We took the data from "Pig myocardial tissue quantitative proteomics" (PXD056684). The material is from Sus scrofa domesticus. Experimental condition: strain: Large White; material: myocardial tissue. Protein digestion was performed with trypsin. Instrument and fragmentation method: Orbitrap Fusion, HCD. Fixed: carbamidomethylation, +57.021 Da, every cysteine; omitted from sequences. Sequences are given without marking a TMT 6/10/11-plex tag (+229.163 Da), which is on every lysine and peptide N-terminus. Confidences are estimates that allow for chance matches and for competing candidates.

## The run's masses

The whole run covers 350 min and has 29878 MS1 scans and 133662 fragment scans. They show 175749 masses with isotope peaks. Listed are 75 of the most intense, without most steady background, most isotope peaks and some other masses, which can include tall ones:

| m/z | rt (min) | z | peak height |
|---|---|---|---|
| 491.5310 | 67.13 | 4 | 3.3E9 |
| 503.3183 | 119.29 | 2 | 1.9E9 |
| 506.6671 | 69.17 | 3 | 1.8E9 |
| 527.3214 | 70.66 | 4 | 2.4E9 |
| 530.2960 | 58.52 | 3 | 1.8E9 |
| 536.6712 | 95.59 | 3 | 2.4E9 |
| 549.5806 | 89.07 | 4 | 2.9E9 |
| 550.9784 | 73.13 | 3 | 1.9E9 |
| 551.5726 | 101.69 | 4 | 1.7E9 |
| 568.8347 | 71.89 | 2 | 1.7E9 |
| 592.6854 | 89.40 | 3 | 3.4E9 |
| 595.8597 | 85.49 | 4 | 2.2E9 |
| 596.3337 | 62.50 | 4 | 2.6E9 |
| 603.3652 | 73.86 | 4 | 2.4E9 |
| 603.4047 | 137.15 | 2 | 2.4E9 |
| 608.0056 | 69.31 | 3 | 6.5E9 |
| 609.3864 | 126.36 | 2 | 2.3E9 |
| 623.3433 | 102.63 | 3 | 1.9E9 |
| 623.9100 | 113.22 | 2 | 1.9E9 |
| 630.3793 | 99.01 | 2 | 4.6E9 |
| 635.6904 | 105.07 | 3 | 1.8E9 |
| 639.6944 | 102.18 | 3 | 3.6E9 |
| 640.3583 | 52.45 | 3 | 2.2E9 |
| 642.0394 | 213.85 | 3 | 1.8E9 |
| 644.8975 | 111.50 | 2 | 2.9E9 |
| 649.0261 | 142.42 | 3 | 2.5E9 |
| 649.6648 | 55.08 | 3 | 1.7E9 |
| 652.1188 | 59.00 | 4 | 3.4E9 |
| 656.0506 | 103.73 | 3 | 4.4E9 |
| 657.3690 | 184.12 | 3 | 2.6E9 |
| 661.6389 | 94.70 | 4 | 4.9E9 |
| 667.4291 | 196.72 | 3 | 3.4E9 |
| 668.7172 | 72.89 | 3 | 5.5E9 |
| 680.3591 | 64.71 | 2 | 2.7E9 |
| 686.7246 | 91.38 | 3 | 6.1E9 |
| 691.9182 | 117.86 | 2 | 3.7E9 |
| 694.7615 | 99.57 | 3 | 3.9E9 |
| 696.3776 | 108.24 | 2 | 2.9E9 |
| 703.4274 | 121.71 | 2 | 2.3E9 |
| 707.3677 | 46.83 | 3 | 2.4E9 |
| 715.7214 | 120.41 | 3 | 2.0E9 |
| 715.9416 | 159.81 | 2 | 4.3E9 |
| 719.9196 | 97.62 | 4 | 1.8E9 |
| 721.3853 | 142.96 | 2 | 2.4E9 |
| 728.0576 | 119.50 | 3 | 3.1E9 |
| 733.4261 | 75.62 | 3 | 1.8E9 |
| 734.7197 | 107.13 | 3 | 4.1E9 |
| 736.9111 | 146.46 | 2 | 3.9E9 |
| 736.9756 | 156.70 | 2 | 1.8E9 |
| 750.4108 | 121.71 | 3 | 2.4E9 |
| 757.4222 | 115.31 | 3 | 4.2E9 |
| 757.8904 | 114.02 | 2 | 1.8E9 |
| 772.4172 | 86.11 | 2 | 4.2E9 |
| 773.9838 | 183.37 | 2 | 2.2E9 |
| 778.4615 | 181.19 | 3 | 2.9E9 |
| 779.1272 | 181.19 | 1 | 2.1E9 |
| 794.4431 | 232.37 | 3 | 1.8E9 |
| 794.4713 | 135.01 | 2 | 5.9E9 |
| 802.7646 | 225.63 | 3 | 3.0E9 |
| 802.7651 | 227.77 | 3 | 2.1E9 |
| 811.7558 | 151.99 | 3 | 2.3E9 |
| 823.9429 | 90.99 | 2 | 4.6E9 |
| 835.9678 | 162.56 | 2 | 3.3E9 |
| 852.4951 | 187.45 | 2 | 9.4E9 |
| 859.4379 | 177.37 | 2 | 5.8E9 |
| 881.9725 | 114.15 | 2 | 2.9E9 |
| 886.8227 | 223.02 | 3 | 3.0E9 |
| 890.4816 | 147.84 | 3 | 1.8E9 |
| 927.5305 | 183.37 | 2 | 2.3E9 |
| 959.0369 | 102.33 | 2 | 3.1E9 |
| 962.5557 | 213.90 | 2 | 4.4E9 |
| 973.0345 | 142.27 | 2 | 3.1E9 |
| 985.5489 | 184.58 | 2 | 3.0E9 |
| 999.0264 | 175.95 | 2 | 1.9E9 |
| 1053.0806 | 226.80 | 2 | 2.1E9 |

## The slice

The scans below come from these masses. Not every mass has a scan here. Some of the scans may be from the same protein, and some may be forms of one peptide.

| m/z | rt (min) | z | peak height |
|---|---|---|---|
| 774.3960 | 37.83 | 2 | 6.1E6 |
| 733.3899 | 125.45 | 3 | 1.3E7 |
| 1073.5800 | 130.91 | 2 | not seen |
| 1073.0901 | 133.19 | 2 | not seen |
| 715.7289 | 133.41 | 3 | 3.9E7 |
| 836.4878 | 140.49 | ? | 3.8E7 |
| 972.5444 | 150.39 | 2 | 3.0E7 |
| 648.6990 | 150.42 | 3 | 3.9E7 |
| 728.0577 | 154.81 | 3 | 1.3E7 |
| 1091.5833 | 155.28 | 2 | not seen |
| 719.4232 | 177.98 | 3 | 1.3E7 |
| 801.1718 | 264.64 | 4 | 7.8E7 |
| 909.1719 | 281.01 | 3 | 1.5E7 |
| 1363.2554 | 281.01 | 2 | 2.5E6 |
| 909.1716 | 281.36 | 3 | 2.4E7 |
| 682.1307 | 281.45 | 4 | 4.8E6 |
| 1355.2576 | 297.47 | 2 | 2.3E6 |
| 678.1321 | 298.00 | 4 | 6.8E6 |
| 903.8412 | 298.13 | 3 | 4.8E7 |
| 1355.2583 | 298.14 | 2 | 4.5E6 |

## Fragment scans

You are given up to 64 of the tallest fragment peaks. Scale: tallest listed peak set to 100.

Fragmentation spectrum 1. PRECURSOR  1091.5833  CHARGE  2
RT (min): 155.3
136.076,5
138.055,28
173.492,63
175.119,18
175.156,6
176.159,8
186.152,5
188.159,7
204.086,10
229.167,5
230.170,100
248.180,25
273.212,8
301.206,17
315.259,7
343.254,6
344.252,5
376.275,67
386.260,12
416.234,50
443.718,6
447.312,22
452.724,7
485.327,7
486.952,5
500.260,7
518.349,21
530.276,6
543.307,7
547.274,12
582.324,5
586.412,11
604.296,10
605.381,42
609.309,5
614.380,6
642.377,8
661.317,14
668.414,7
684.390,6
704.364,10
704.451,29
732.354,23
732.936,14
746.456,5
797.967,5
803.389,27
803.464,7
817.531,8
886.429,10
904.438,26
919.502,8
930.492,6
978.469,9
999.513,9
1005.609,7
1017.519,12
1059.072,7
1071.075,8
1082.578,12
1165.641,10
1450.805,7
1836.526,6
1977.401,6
Potential peptides: {"ADMGGAATICSTIVSAAK": "99%"}
Source protein: Cytosol aminopeptidase (LAP3, P28839)
Annotated peaks: y1 (376.275), y2 (447.312), y3 (518.349), y4 (605.381), y5 (704.451), y6 (817.531), y8 (1005.609), y9 (1165.641), y12 (1450.805), b1 (301.206), b2 (416.234), b3 (547.274), b4 (604.296), b5 (661.317), b6 (732.354), b7 (803.389), b8 (904.438), b9 (1017.519), b8-18 (886.429), b9-18 (999.513), a1 (273.212), a6 (704.364), precursor-18^2+ (1082.578), intact tag (230.170)

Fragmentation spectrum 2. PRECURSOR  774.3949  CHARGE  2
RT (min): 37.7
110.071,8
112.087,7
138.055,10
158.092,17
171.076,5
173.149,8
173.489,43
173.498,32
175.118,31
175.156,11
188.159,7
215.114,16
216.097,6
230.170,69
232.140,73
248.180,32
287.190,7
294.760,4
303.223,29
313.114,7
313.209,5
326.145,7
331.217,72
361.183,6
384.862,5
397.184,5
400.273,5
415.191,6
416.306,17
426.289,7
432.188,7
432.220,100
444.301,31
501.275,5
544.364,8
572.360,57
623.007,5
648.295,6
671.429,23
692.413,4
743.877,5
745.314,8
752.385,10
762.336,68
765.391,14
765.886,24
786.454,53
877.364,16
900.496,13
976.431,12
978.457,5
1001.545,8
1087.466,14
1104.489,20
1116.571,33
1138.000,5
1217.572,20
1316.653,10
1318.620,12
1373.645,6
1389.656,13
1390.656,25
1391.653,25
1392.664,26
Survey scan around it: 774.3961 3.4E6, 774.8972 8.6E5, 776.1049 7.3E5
Potential peptides: {"TIQVDNTDAEGR": "99%"}
Source protein: Cytosol aminopeptidase (LAP3, P28839)
Annotated peaks: y1 (175.118), y2 (232.140), y3 (361.183), y4 (432.220), y6 (648.295), y7 (762.336), y8 (877.364), y9 (976.431), y10 (1104.489), y11 (1217.572), b1 (331.217), b2 (444.301), b3 (572.360), b4 (671.429), b5 (786.454), b6 (900.496), b7 (1001.545), b8 (1116.571), b10 (1316.653), y1-17 (158.092), y2-17 (215.114), y4-17 (415.191), y7-17 (745.314), y10-17 (1087.466), b2-18 (426.289), a1 (303.223), a2 (416.306), a3 (544.364), precursor-18^2+ (765.391), precursor-17^2+ (765.886), int NT (216.097), immonium R-17 (112.087), intact tag (230.170)

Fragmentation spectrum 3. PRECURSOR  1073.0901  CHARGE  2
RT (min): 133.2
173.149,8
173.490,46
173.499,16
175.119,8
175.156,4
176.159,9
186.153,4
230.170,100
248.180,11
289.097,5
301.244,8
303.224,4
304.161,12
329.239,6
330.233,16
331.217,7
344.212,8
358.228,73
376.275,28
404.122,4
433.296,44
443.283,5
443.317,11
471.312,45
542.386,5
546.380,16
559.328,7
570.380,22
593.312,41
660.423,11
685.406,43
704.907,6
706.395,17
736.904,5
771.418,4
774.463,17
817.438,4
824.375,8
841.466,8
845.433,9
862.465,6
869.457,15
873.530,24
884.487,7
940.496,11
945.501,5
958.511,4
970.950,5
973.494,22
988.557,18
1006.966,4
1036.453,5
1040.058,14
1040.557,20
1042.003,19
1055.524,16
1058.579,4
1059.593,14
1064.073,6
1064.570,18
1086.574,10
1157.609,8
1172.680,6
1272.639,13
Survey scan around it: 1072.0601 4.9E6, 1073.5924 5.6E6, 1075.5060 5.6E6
Potential peptides: {"QIVDCQLADVNNIGK": "99%"}
Source protein: Cytosol aminopeptidase (LAP3, P28839)
Annotated peaks: y1 (376.275), y2 (433.296), y3 (546.380), y4 (660.423), y5 (774.463), y6 (873.530), y7 (988.557), y8 (1059.593), y9 (1172.680), b1 (358.228), b2 (471.312), b3 (570.380), b4 (685.406), b5 (845.433), b6 (973.494), b7 (1086.574), b8 (1157.609), b9 (1272.639), a1 (330.233), a2 (443.317), a3 (542.386), a5 (817.438), a6 (945.501), a7 (1058.579), precursor-18^2+ (1064.073), precursor-17^2+ (1064.570), int CQ (289.097), int DCQ (404.122), intact tag (230.170)

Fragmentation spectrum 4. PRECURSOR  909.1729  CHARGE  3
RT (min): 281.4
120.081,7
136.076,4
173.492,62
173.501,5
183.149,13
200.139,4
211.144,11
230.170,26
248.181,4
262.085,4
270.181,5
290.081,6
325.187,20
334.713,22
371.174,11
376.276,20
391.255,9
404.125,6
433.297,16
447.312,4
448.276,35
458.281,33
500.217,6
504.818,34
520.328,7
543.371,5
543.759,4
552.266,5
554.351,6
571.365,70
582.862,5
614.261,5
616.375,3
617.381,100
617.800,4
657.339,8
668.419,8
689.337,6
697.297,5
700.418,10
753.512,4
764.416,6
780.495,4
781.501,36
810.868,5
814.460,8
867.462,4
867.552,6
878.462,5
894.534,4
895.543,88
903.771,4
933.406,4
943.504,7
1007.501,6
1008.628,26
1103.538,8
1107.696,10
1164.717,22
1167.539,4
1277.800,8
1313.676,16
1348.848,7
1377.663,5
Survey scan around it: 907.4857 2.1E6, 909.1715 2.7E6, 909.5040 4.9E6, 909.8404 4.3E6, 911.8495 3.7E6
Potential peptides: {"LDLPINLVGLAPLCENM[Oxidation]PSGK": "99%"}
Source protein: Cytosol aminopeptidase (LAP3, P28839)
Annotated peaks: y1 (376.276), y2 (433.297), y3 (520.328), y4 (617.381), y5 (764.416), y6 (878.462), y7 (1007.501), y8 (1167.539), y10 (1377.663), y10^2+ (689.337), b2 (458.281), b3 (571.365), b4 (668.419), b5 (781.501), b6 (895.543), b7 (1008.628), b8 (1107.696), b9 (1164.717), b10 (1277.800), b11 (1348.848), y5-64 (700.418), y6-64 (814.460), y7-64 (943.504), y8-64 (1103.538), y10-64 (1313.676), y10-64^2+ (657.339), a3 (543.371), a6 (867.552), int LP-28 (183.149), int LP (211.144), int NM[Oxidation] (262.085), int LVG (270.181), int CE (290.081), int PIN (325.187), int PLC (371.174), int CEN (404.125), int PLCE (500.217), int PLCEN (614.261), intact tag (230.170)

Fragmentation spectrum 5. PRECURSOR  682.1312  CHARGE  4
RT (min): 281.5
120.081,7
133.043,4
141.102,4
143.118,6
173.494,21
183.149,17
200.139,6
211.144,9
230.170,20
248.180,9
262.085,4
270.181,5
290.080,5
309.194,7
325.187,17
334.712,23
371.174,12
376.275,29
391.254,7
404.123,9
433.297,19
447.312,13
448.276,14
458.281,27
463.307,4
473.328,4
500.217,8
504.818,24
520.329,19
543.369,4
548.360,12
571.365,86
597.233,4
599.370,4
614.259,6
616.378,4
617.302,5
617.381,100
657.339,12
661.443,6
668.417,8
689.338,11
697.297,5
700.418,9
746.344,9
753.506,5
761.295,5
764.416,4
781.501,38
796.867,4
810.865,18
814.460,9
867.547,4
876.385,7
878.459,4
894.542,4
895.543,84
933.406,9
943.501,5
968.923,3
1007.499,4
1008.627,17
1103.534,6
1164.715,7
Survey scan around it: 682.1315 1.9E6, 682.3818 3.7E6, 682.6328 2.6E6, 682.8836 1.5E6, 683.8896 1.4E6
The same neutral mass as scan 4, at another charge and at about the same time. Shared peaks include that scan's y1, y2, y3, y4, y5, y6, y7 and y10^2+.
Potential peptides: {"LDLPINLVGLAPLCENM[Oxidation]PSGK": "99%"}
Source protein: Cytosol aminopeptidase (LAP3, P28839)
Annotated peaks: y1 (376.275), y2 (433.297), y3 (520.329), y4 (617.381), y4^2+ (309.194), y5 (764.416), y6 (878.459), y7 (1007.499), y10^2+ (689.338), b2 (458.281), b3 (571.365), b4 (668.417), b5 (781.501), b6 (895.543), b7 (1008.627), b9 (1164.715), y4-18 (599.370), y5-64 (700.418), y6-64 (814.460), y7-64 (943.501), y8-64 (1103.534), y10-64^2+ (657.339), a3 (543.369), a5 (753.506), a6 (867.547), int LP-28 (183.149), int LP (211.144), int NM[Oxidation] (262.085), int LVG (270.181), int CE (290.080), int PIN (325.187), int PLC (371.174), int CEN (404.123), int PLCE (500.217), int PLCEN (614.259), int PLCENM[Oxidation] (761.295), immonium C(cam) (133.043), intact tag (230.170)

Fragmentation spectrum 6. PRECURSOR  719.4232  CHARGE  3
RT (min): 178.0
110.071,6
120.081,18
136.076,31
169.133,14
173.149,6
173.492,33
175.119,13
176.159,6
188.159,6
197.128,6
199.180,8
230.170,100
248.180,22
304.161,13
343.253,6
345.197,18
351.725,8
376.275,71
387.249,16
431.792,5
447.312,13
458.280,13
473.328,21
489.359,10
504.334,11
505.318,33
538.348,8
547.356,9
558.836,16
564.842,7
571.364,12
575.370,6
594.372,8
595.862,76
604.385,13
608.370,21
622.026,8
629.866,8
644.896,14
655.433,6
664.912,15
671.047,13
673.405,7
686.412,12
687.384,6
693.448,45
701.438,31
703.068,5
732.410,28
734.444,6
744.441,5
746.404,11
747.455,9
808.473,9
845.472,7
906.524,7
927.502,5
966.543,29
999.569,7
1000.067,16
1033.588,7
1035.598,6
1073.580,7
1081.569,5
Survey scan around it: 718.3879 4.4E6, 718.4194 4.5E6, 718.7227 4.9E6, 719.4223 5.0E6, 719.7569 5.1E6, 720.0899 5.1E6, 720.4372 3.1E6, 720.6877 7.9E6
Potential peptides: {"DLLFKDSADGFLK": "99%"}
Source protein: Serotransferrin (TF, Q29443, Bos taurus), a common contaminant
Annotated peaks: y1 (376.275), y2 (489.359), y4 (693.448), y5 (808.473), y7 (966.543), y8 (1081.569), b1 (345.197), b2 (458.280), b3 (571.364), b5^2+ (538.348), b6^2+ (595.862), b9^2+ (732.410), immonium F (120.081), intact tag (230.170)

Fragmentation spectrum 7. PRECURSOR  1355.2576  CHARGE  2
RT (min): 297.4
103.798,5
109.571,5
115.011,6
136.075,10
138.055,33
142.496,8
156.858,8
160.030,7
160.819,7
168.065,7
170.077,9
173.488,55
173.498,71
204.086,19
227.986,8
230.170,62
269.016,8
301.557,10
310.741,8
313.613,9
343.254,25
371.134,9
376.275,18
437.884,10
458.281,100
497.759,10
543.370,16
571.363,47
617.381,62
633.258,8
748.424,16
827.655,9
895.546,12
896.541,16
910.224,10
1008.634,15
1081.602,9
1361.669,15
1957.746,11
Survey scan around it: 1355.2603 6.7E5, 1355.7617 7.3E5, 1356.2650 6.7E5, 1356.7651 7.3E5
Against scan 5, this peptide measures about 16.00 Da lighter. Recurring here: scan 5's b2, b3, b6, b7, y1 and y4. Shifted by that mass: scan 5's y5 to 748.424.
Potential peptides: {"LDLPINLVGLAPLCENMPSGK": "90%"}
Source protein: Cytosol aminopeptidase (LAP3, P28839)
Annotated peaks: y1 (376.275), y4 (617.381), y5 (748.424), y10 (1361.669), b1 (343.254), b2 (458.281), b3 (571.363), b6 (895.546), b7 (1008.634), a3 (543.370), intact tag (230.170)

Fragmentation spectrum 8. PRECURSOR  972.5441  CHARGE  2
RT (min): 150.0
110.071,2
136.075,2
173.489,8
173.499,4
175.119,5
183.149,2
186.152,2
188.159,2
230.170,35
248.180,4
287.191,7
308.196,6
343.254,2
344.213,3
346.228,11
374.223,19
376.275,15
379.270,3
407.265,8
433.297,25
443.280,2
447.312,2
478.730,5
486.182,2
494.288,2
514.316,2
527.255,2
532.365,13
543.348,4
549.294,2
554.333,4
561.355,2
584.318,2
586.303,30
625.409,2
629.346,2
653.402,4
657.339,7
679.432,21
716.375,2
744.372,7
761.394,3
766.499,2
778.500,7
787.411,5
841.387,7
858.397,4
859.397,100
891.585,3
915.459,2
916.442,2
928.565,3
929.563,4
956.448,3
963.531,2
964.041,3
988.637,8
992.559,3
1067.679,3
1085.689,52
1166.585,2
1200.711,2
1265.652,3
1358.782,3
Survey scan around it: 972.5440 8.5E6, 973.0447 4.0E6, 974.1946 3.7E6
Potential peptides: {"GSPDASDPPLVFVGK": "99%"}
Source protein: Cytosol aminopeptidase (LAP3, P28839)
Annotated peaks: y1 (376.275), y2 (433.297), y3 (532.365), y4 (679.432), y5 (778.500), y6 (891.585), y7 (988.637), y8 (1085.689), y8^2+ (543.348), y9 (1200.711), y11 (1358.782), b1 (287.191), b2 (374.223), b4 (586.303), b5 (657.339), b6 (744.372), b7 (859.397), b8 (956.448), b10 (1166.585), b11 (1265.652), b7-18 (841.387), a2 (346.228), a3 (443.280), a5 (629.346), a6 (716.375), precursor-18^2+ (963.531), int PPL (308.196), int PPLV (407.265), int PDASD (486.182), int PPLVF (554.333), int PPLVFV (653.402), intact tag (230.170), precursor-18^2+ isotope (964.041)

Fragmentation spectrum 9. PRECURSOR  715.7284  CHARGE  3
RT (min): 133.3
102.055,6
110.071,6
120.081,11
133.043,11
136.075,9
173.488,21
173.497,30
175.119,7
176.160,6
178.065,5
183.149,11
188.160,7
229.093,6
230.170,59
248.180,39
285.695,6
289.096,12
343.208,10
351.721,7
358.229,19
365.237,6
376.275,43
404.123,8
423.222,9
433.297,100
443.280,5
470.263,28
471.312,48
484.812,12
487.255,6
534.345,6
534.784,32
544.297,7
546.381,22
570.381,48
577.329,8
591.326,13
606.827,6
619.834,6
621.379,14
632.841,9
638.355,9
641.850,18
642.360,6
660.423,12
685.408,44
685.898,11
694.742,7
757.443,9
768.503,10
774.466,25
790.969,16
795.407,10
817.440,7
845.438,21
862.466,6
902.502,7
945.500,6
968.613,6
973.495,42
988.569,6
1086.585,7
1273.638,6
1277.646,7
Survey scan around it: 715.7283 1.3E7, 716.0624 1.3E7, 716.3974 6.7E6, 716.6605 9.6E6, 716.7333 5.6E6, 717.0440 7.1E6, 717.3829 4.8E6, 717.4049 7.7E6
The same neutral mass as scan 3, at another charge and at about the same time. The peaks in common include scan 3's b6, b7, y1, y2, y3, y4, y5 and y7.
Potential peptides: {"QIVDCQLADVNNIGK": "99%"}
Source protein: Cytosol aminopeptidase (LAP3, P28839)
Annotated peaks: y1 (376.275), y2 (433.297), y3 (546.381), y4 (660.423), y5 (774.466), y7 (988.569), b1 (358.229), b2 (471.312), b3 (570.381), b4 (685.408), b5 (845.438), b6 (973.495), b7 (1086.585), y5-17 (757.443), y10-17^2+ (642.360), a5 (817.440), a6 (945.500), int NN (229.093), int CQ (289.096), int DCQ (404.123), immonium C(cam) (133.043), intact tag (230.170)

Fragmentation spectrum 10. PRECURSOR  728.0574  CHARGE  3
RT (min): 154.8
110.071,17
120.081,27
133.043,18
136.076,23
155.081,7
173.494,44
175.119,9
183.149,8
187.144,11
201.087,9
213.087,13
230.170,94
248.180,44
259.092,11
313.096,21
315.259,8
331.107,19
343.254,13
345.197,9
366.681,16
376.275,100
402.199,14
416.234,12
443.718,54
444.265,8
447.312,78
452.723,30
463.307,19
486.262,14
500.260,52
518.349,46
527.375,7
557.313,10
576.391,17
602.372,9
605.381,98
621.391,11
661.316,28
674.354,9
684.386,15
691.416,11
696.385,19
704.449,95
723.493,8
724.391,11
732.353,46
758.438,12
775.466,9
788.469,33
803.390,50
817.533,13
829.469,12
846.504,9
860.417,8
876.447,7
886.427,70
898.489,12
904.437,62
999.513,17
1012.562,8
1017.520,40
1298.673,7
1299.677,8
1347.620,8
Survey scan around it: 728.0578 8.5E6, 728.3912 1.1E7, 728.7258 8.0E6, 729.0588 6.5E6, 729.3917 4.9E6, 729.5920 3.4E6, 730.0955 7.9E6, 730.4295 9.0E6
Same neutral mass as scan 1, at another charge and at about the same time. Shared peaks include that scan's b8, b9, y1, y2, y3, y4, y5 and y6.
Potential peptides: {"ADMGGAATICSTIVSAAK": "99%"}
Source protein: Cytosol aminopeptidase (LAP3, P28839)
Annotated peaks: y1 (376.275), y2 (447.312), y3 (518.349), y4 (605.381), y5 (704.449), y6 (817.533), b2 (416.234), b5 (661.316), b6 (732.353), b7 (803.390), b8 (904.437), b9 (1017.520), b8-18 (886.427), b9-18 (999.513), b12-18 (1347.620), a8 (876.447), immonium C(cam) (133.043), intact tag (230.170)

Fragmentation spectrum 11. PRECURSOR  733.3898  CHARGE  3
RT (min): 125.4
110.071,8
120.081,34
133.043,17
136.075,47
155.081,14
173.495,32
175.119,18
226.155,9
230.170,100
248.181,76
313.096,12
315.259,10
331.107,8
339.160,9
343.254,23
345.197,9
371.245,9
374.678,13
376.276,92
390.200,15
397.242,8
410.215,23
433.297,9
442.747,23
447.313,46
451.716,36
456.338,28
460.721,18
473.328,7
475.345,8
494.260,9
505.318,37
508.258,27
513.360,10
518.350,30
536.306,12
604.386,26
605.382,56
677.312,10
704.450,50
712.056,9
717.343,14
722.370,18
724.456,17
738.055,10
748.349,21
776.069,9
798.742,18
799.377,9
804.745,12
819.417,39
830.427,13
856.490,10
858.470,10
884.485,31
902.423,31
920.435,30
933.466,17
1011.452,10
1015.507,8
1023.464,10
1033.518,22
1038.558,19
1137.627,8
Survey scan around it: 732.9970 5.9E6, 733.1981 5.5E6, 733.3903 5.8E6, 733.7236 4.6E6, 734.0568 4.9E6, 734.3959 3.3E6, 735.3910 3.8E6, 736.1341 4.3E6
Compared with scan 1, the neutral mass is about 16.00 Da heavier. Shared peaks include scan 1's y1, y2, y3, y4 and y5. Moved by the same mass: scan 1's b5 to 677.312, b6 to 748.349, b8 to 920.435, b9 to 1033.518.
Potential peptides: {"ADM[Oxidation]GGAATICSTIVSAAK": "98%"}
Source protein: Cytosol aminopeptidase (LAP3, P28839)
Annotated peaks: y1 (376.276), y2 (447.313), y3 (518.350), y4 (605.382), y5 (704.450), b5 (677.312), b6 (748.349), b8 (920.435), b9 (1033.518), b8-18 (902.423), b9-18 (1015.507), precursor-64^3+ (712.056), immonium C(cam) (133.043), intact tag (230.170)

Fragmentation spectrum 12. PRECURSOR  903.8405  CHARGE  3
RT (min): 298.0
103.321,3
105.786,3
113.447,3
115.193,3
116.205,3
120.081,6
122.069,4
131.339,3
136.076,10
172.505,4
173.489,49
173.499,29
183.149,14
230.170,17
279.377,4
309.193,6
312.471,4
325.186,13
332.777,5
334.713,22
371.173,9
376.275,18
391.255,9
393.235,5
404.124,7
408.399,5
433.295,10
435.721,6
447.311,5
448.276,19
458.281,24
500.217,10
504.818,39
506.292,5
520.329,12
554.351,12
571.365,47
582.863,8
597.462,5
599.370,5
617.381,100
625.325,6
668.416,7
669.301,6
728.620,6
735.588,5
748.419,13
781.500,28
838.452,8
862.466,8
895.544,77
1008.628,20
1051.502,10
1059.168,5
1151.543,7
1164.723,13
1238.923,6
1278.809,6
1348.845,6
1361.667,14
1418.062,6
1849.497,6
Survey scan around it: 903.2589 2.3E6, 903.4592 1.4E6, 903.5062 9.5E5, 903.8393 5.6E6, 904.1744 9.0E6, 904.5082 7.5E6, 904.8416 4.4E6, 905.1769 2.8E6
Same neutral mass as scan 7, at another charge. Shared peaks include that scan's b2, b3, b6, b7, y1, y4, y5 and y10.
Potential peptides: {"LDLPINLVGLAPLCENMPSGK": "99%"}
Source protein: Cytosol aminopeptidase (LAP3, P28839)
Annotated peaks: y1 (376.275), y2 (433.295), y3 (520.329), y4 (617.381), y4^2+ (309.193), y5 (748.419), y6 (862.466), y8 (1151.543), y10 (1361.667), b2 (458.281), b3 (571.365), b4 (668.416), b5 (781.500), b6 (895.544), b7 (1008.628), b9 (1164.723), b11 (1348.845), y4-18 (599.370), int PIN (325.186), int PLC (371.173), int CEN (404.124), int PLCE (500.217), intact tag (230.170)

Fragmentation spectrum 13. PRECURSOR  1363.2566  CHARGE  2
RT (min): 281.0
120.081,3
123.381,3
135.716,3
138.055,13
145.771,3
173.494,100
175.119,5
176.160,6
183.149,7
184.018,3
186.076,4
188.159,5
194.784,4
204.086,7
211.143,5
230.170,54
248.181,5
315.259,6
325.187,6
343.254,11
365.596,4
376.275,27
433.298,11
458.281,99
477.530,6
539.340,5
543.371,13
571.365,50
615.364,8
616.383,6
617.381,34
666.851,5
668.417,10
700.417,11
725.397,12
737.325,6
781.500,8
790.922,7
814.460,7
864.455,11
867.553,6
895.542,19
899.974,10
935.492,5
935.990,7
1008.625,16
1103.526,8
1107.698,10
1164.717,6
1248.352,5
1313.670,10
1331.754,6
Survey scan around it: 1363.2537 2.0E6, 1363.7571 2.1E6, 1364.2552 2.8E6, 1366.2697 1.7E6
The same neutral mass as scan 4, at another charge and at about the same time. Recurring here: that scan's b5, b6, b7, b8, b9, y1, y2 and y4.
Potential peptides: {"LDLPINLVGLAPLCENM[Oxidation]PSGK": "99%"}
Source protein: Cytosol aminopeptidase (LAP3, P28839)
Annotated peaks: y1 (376.275), y2 (433.298), y4 (617.381), b1 (343.254), b2 (458.281), b3 (571.365), b4 (668.417), b5 (781.500), b6 (895.542), b7 (1008.625), b8 (1107.698), b9 (1164.717), y5-64 (700.417), y6-64 (814.460), y10-64 (1313.670), a1 (315.259), a3 (543.371), a6 (867.553), int LP-28 (183.149), int LP (211.143), int PIN (325.187), intact tag (230.170)

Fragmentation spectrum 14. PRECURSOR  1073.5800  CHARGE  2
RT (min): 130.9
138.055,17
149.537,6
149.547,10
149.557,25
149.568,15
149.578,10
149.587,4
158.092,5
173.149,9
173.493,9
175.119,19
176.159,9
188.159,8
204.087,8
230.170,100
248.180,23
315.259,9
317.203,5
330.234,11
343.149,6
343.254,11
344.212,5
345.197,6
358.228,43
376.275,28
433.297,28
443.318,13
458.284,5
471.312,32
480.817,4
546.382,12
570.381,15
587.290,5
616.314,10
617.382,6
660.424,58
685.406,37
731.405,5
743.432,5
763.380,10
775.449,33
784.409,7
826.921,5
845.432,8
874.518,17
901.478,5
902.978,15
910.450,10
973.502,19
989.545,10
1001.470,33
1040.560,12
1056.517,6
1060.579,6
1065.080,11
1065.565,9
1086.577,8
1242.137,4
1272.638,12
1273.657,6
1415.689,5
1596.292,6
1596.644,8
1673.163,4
Against scan 3, the neutral mass is about 0.98 Da heavier. Recurring here: that scan's b5, b6, b7, b9, y1, y2, y3 and y4. Shifted by that mass: that scan's y5 to 775.449, y6 to 874.518, y7 to 989.545, y8 to 1060.579.
Potential peptides: {"QIVDCQLADVN[Deamidated]NIGK": "98%"}
Source protein: Cytosol aminopeptidase (LAP3, P28839)
Annotated peaks: y1 (376.275), y2 (433.297), y3 (546.382), y4 (660.424), y5 (775.449), y6 (874.518), y7 (989.545), y8 (1060.579), b1 (358.228), b2 (471.312), b3 (570.381), b4 (685.406), b5 (845.432), b6 (973.502), b7 (1086.577), b9 (1272.638), a1 (330.234), a2 (443.318), intact tag (230.170)

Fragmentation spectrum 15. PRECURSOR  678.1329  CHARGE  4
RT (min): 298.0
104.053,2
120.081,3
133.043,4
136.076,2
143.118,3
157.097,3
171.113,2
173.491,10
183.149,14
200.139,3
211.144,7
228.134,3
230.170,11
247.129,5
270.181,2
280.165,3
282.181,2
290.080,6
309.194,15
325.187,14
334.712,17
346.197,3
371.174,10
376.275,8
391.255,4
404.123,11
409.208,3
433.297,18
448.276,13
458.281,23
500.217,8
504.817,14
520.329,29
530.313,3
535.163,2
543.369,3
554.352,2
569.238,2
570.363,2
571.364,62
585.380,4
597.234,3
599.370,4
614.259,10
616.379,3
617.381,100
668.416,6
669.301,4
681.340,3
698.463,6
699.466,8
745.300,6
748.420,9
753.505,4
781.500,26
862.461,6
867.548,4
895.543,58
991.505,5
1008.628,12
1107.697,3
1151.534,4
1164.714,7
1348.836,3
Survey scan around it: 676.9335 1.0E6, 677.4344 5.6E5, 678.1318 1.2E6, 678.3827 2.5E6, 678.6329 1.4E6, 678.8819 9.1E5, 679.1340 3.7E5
The same neutral mass as scan 7, at another charge. Recurring here: that scan's b2, b3, b6, b7, y1, y4 and y5.
Potential peptides: {"LDLPINLVGLAPLCENMPSGK": "99%"}
Source protein: Cytosol aminopeptidase (LAP3, P28839)
Annotated peaks: y1 (376.275), y2 (433.297), y3 (520.329), y4 (617.381), y4^2+ (309.194), y5 (748.420), y6 (862.461), y7 (991.505), y8 (1151.534), y10^2+ (681.340), b2 (458.281), b3 (571.364), b4 (668.416), b5 (781.500), b6 (895.543), b7 (1008.628), b8 (1107.697), b9 (1164.714), b11 (1348.836), y4-18 (599.370), a3 (543.369), a5 (753.505), a6 (867.548), int GL-28 (143.118), int VG (157.097), int GL (171.113), int LP-28 (183.149), int IN-28 (200.139), int LP (211.144), int IN (228.134), int LVG (270.181), int LAP (282.181), int CE (290.080), int PIN (325.187), int PLC (371.174), int CEN (404.123), int PLCE (500.217), int CENM (535.163), int PLCEN (614.259), int PLCENM (745.300), immonium M (104.053), immonium C(cam) (133.043), intact tag (230.170)

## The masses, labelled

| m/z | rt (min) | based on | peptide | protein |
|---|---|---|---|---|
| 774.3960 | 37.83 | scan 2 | TIQVDNTDAEGR | LAP3 |
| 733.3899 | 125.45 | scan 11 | ADM[Oxidation]GGAATICSTIVSAAK | LAP3 |
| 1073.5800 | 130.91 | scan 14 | QIVDCQLADVN[Deamidated]NIGK | LAP3 |
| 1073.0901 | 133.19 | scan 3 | QIVDCQLADVNNIGK | LAP3 |
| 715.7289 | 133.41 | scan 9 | QIVDCQLADVNNIGK | LAP3 |
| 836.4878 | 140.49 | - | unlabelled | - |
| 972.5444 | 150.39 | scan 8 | GSPDASDPPLVFVGK | LAP3 |
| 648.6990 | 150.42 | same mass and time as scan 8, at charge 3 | GSPDASDPPLVFVGK | LAP3 |
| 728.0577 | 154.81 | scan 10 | ADMGGAATICSTIVSAAK | LAP3 |
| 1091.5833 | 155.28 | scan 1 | ADMGGAATICSTIVSAAK | LAP3 |
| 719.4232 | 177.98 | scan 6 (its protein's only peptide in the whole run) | DLLFKDSADGFLK | TF of Bos taurus, a contaminant (rests on one peptide) |
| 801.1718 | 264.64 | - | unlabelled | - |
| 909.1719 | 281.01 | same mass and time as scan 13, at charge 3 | LDLPINLVGLAPLCENM[Oxidation]PSGK | LAP3 |
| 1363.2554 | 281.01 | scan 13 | LDLPINLVGLAPLCENM[Oxidation]PSGK | LAP3 |
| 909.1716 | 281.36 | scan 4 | LDLPINLVGLAPLCENM[Oxidation]PSGK | LAP3 |
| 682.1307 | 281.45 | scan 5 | LDLPINLVGLAPLCENM[Oxidation]PSGK | LAP3 |
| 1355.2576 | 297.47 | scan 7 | LDLPINLVGLAPLCENMPSGK | LAP3 |
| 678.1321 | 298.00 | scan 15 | LDLPINLVGLAPLCENMPSGK | LAP3 |
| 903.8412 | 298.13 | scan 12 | LDLPINLVGLAPLCENMPSGK | LAP3 |
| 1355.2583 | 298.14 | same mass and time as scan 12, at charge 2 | LDLPINLVGLAPLCENMPSGK | LAP3 |

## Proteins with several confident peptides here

- Scans 1, 2, 3, 4, 5, 7, 8, 9, 10, 11, 12, 13, 14 and 15: 5 peptides of Cytosol aminopeptidase (LAP3, P28839). These scans cover residues 268-282, 304-342, 357-368 and 441-455 of its 519 residues.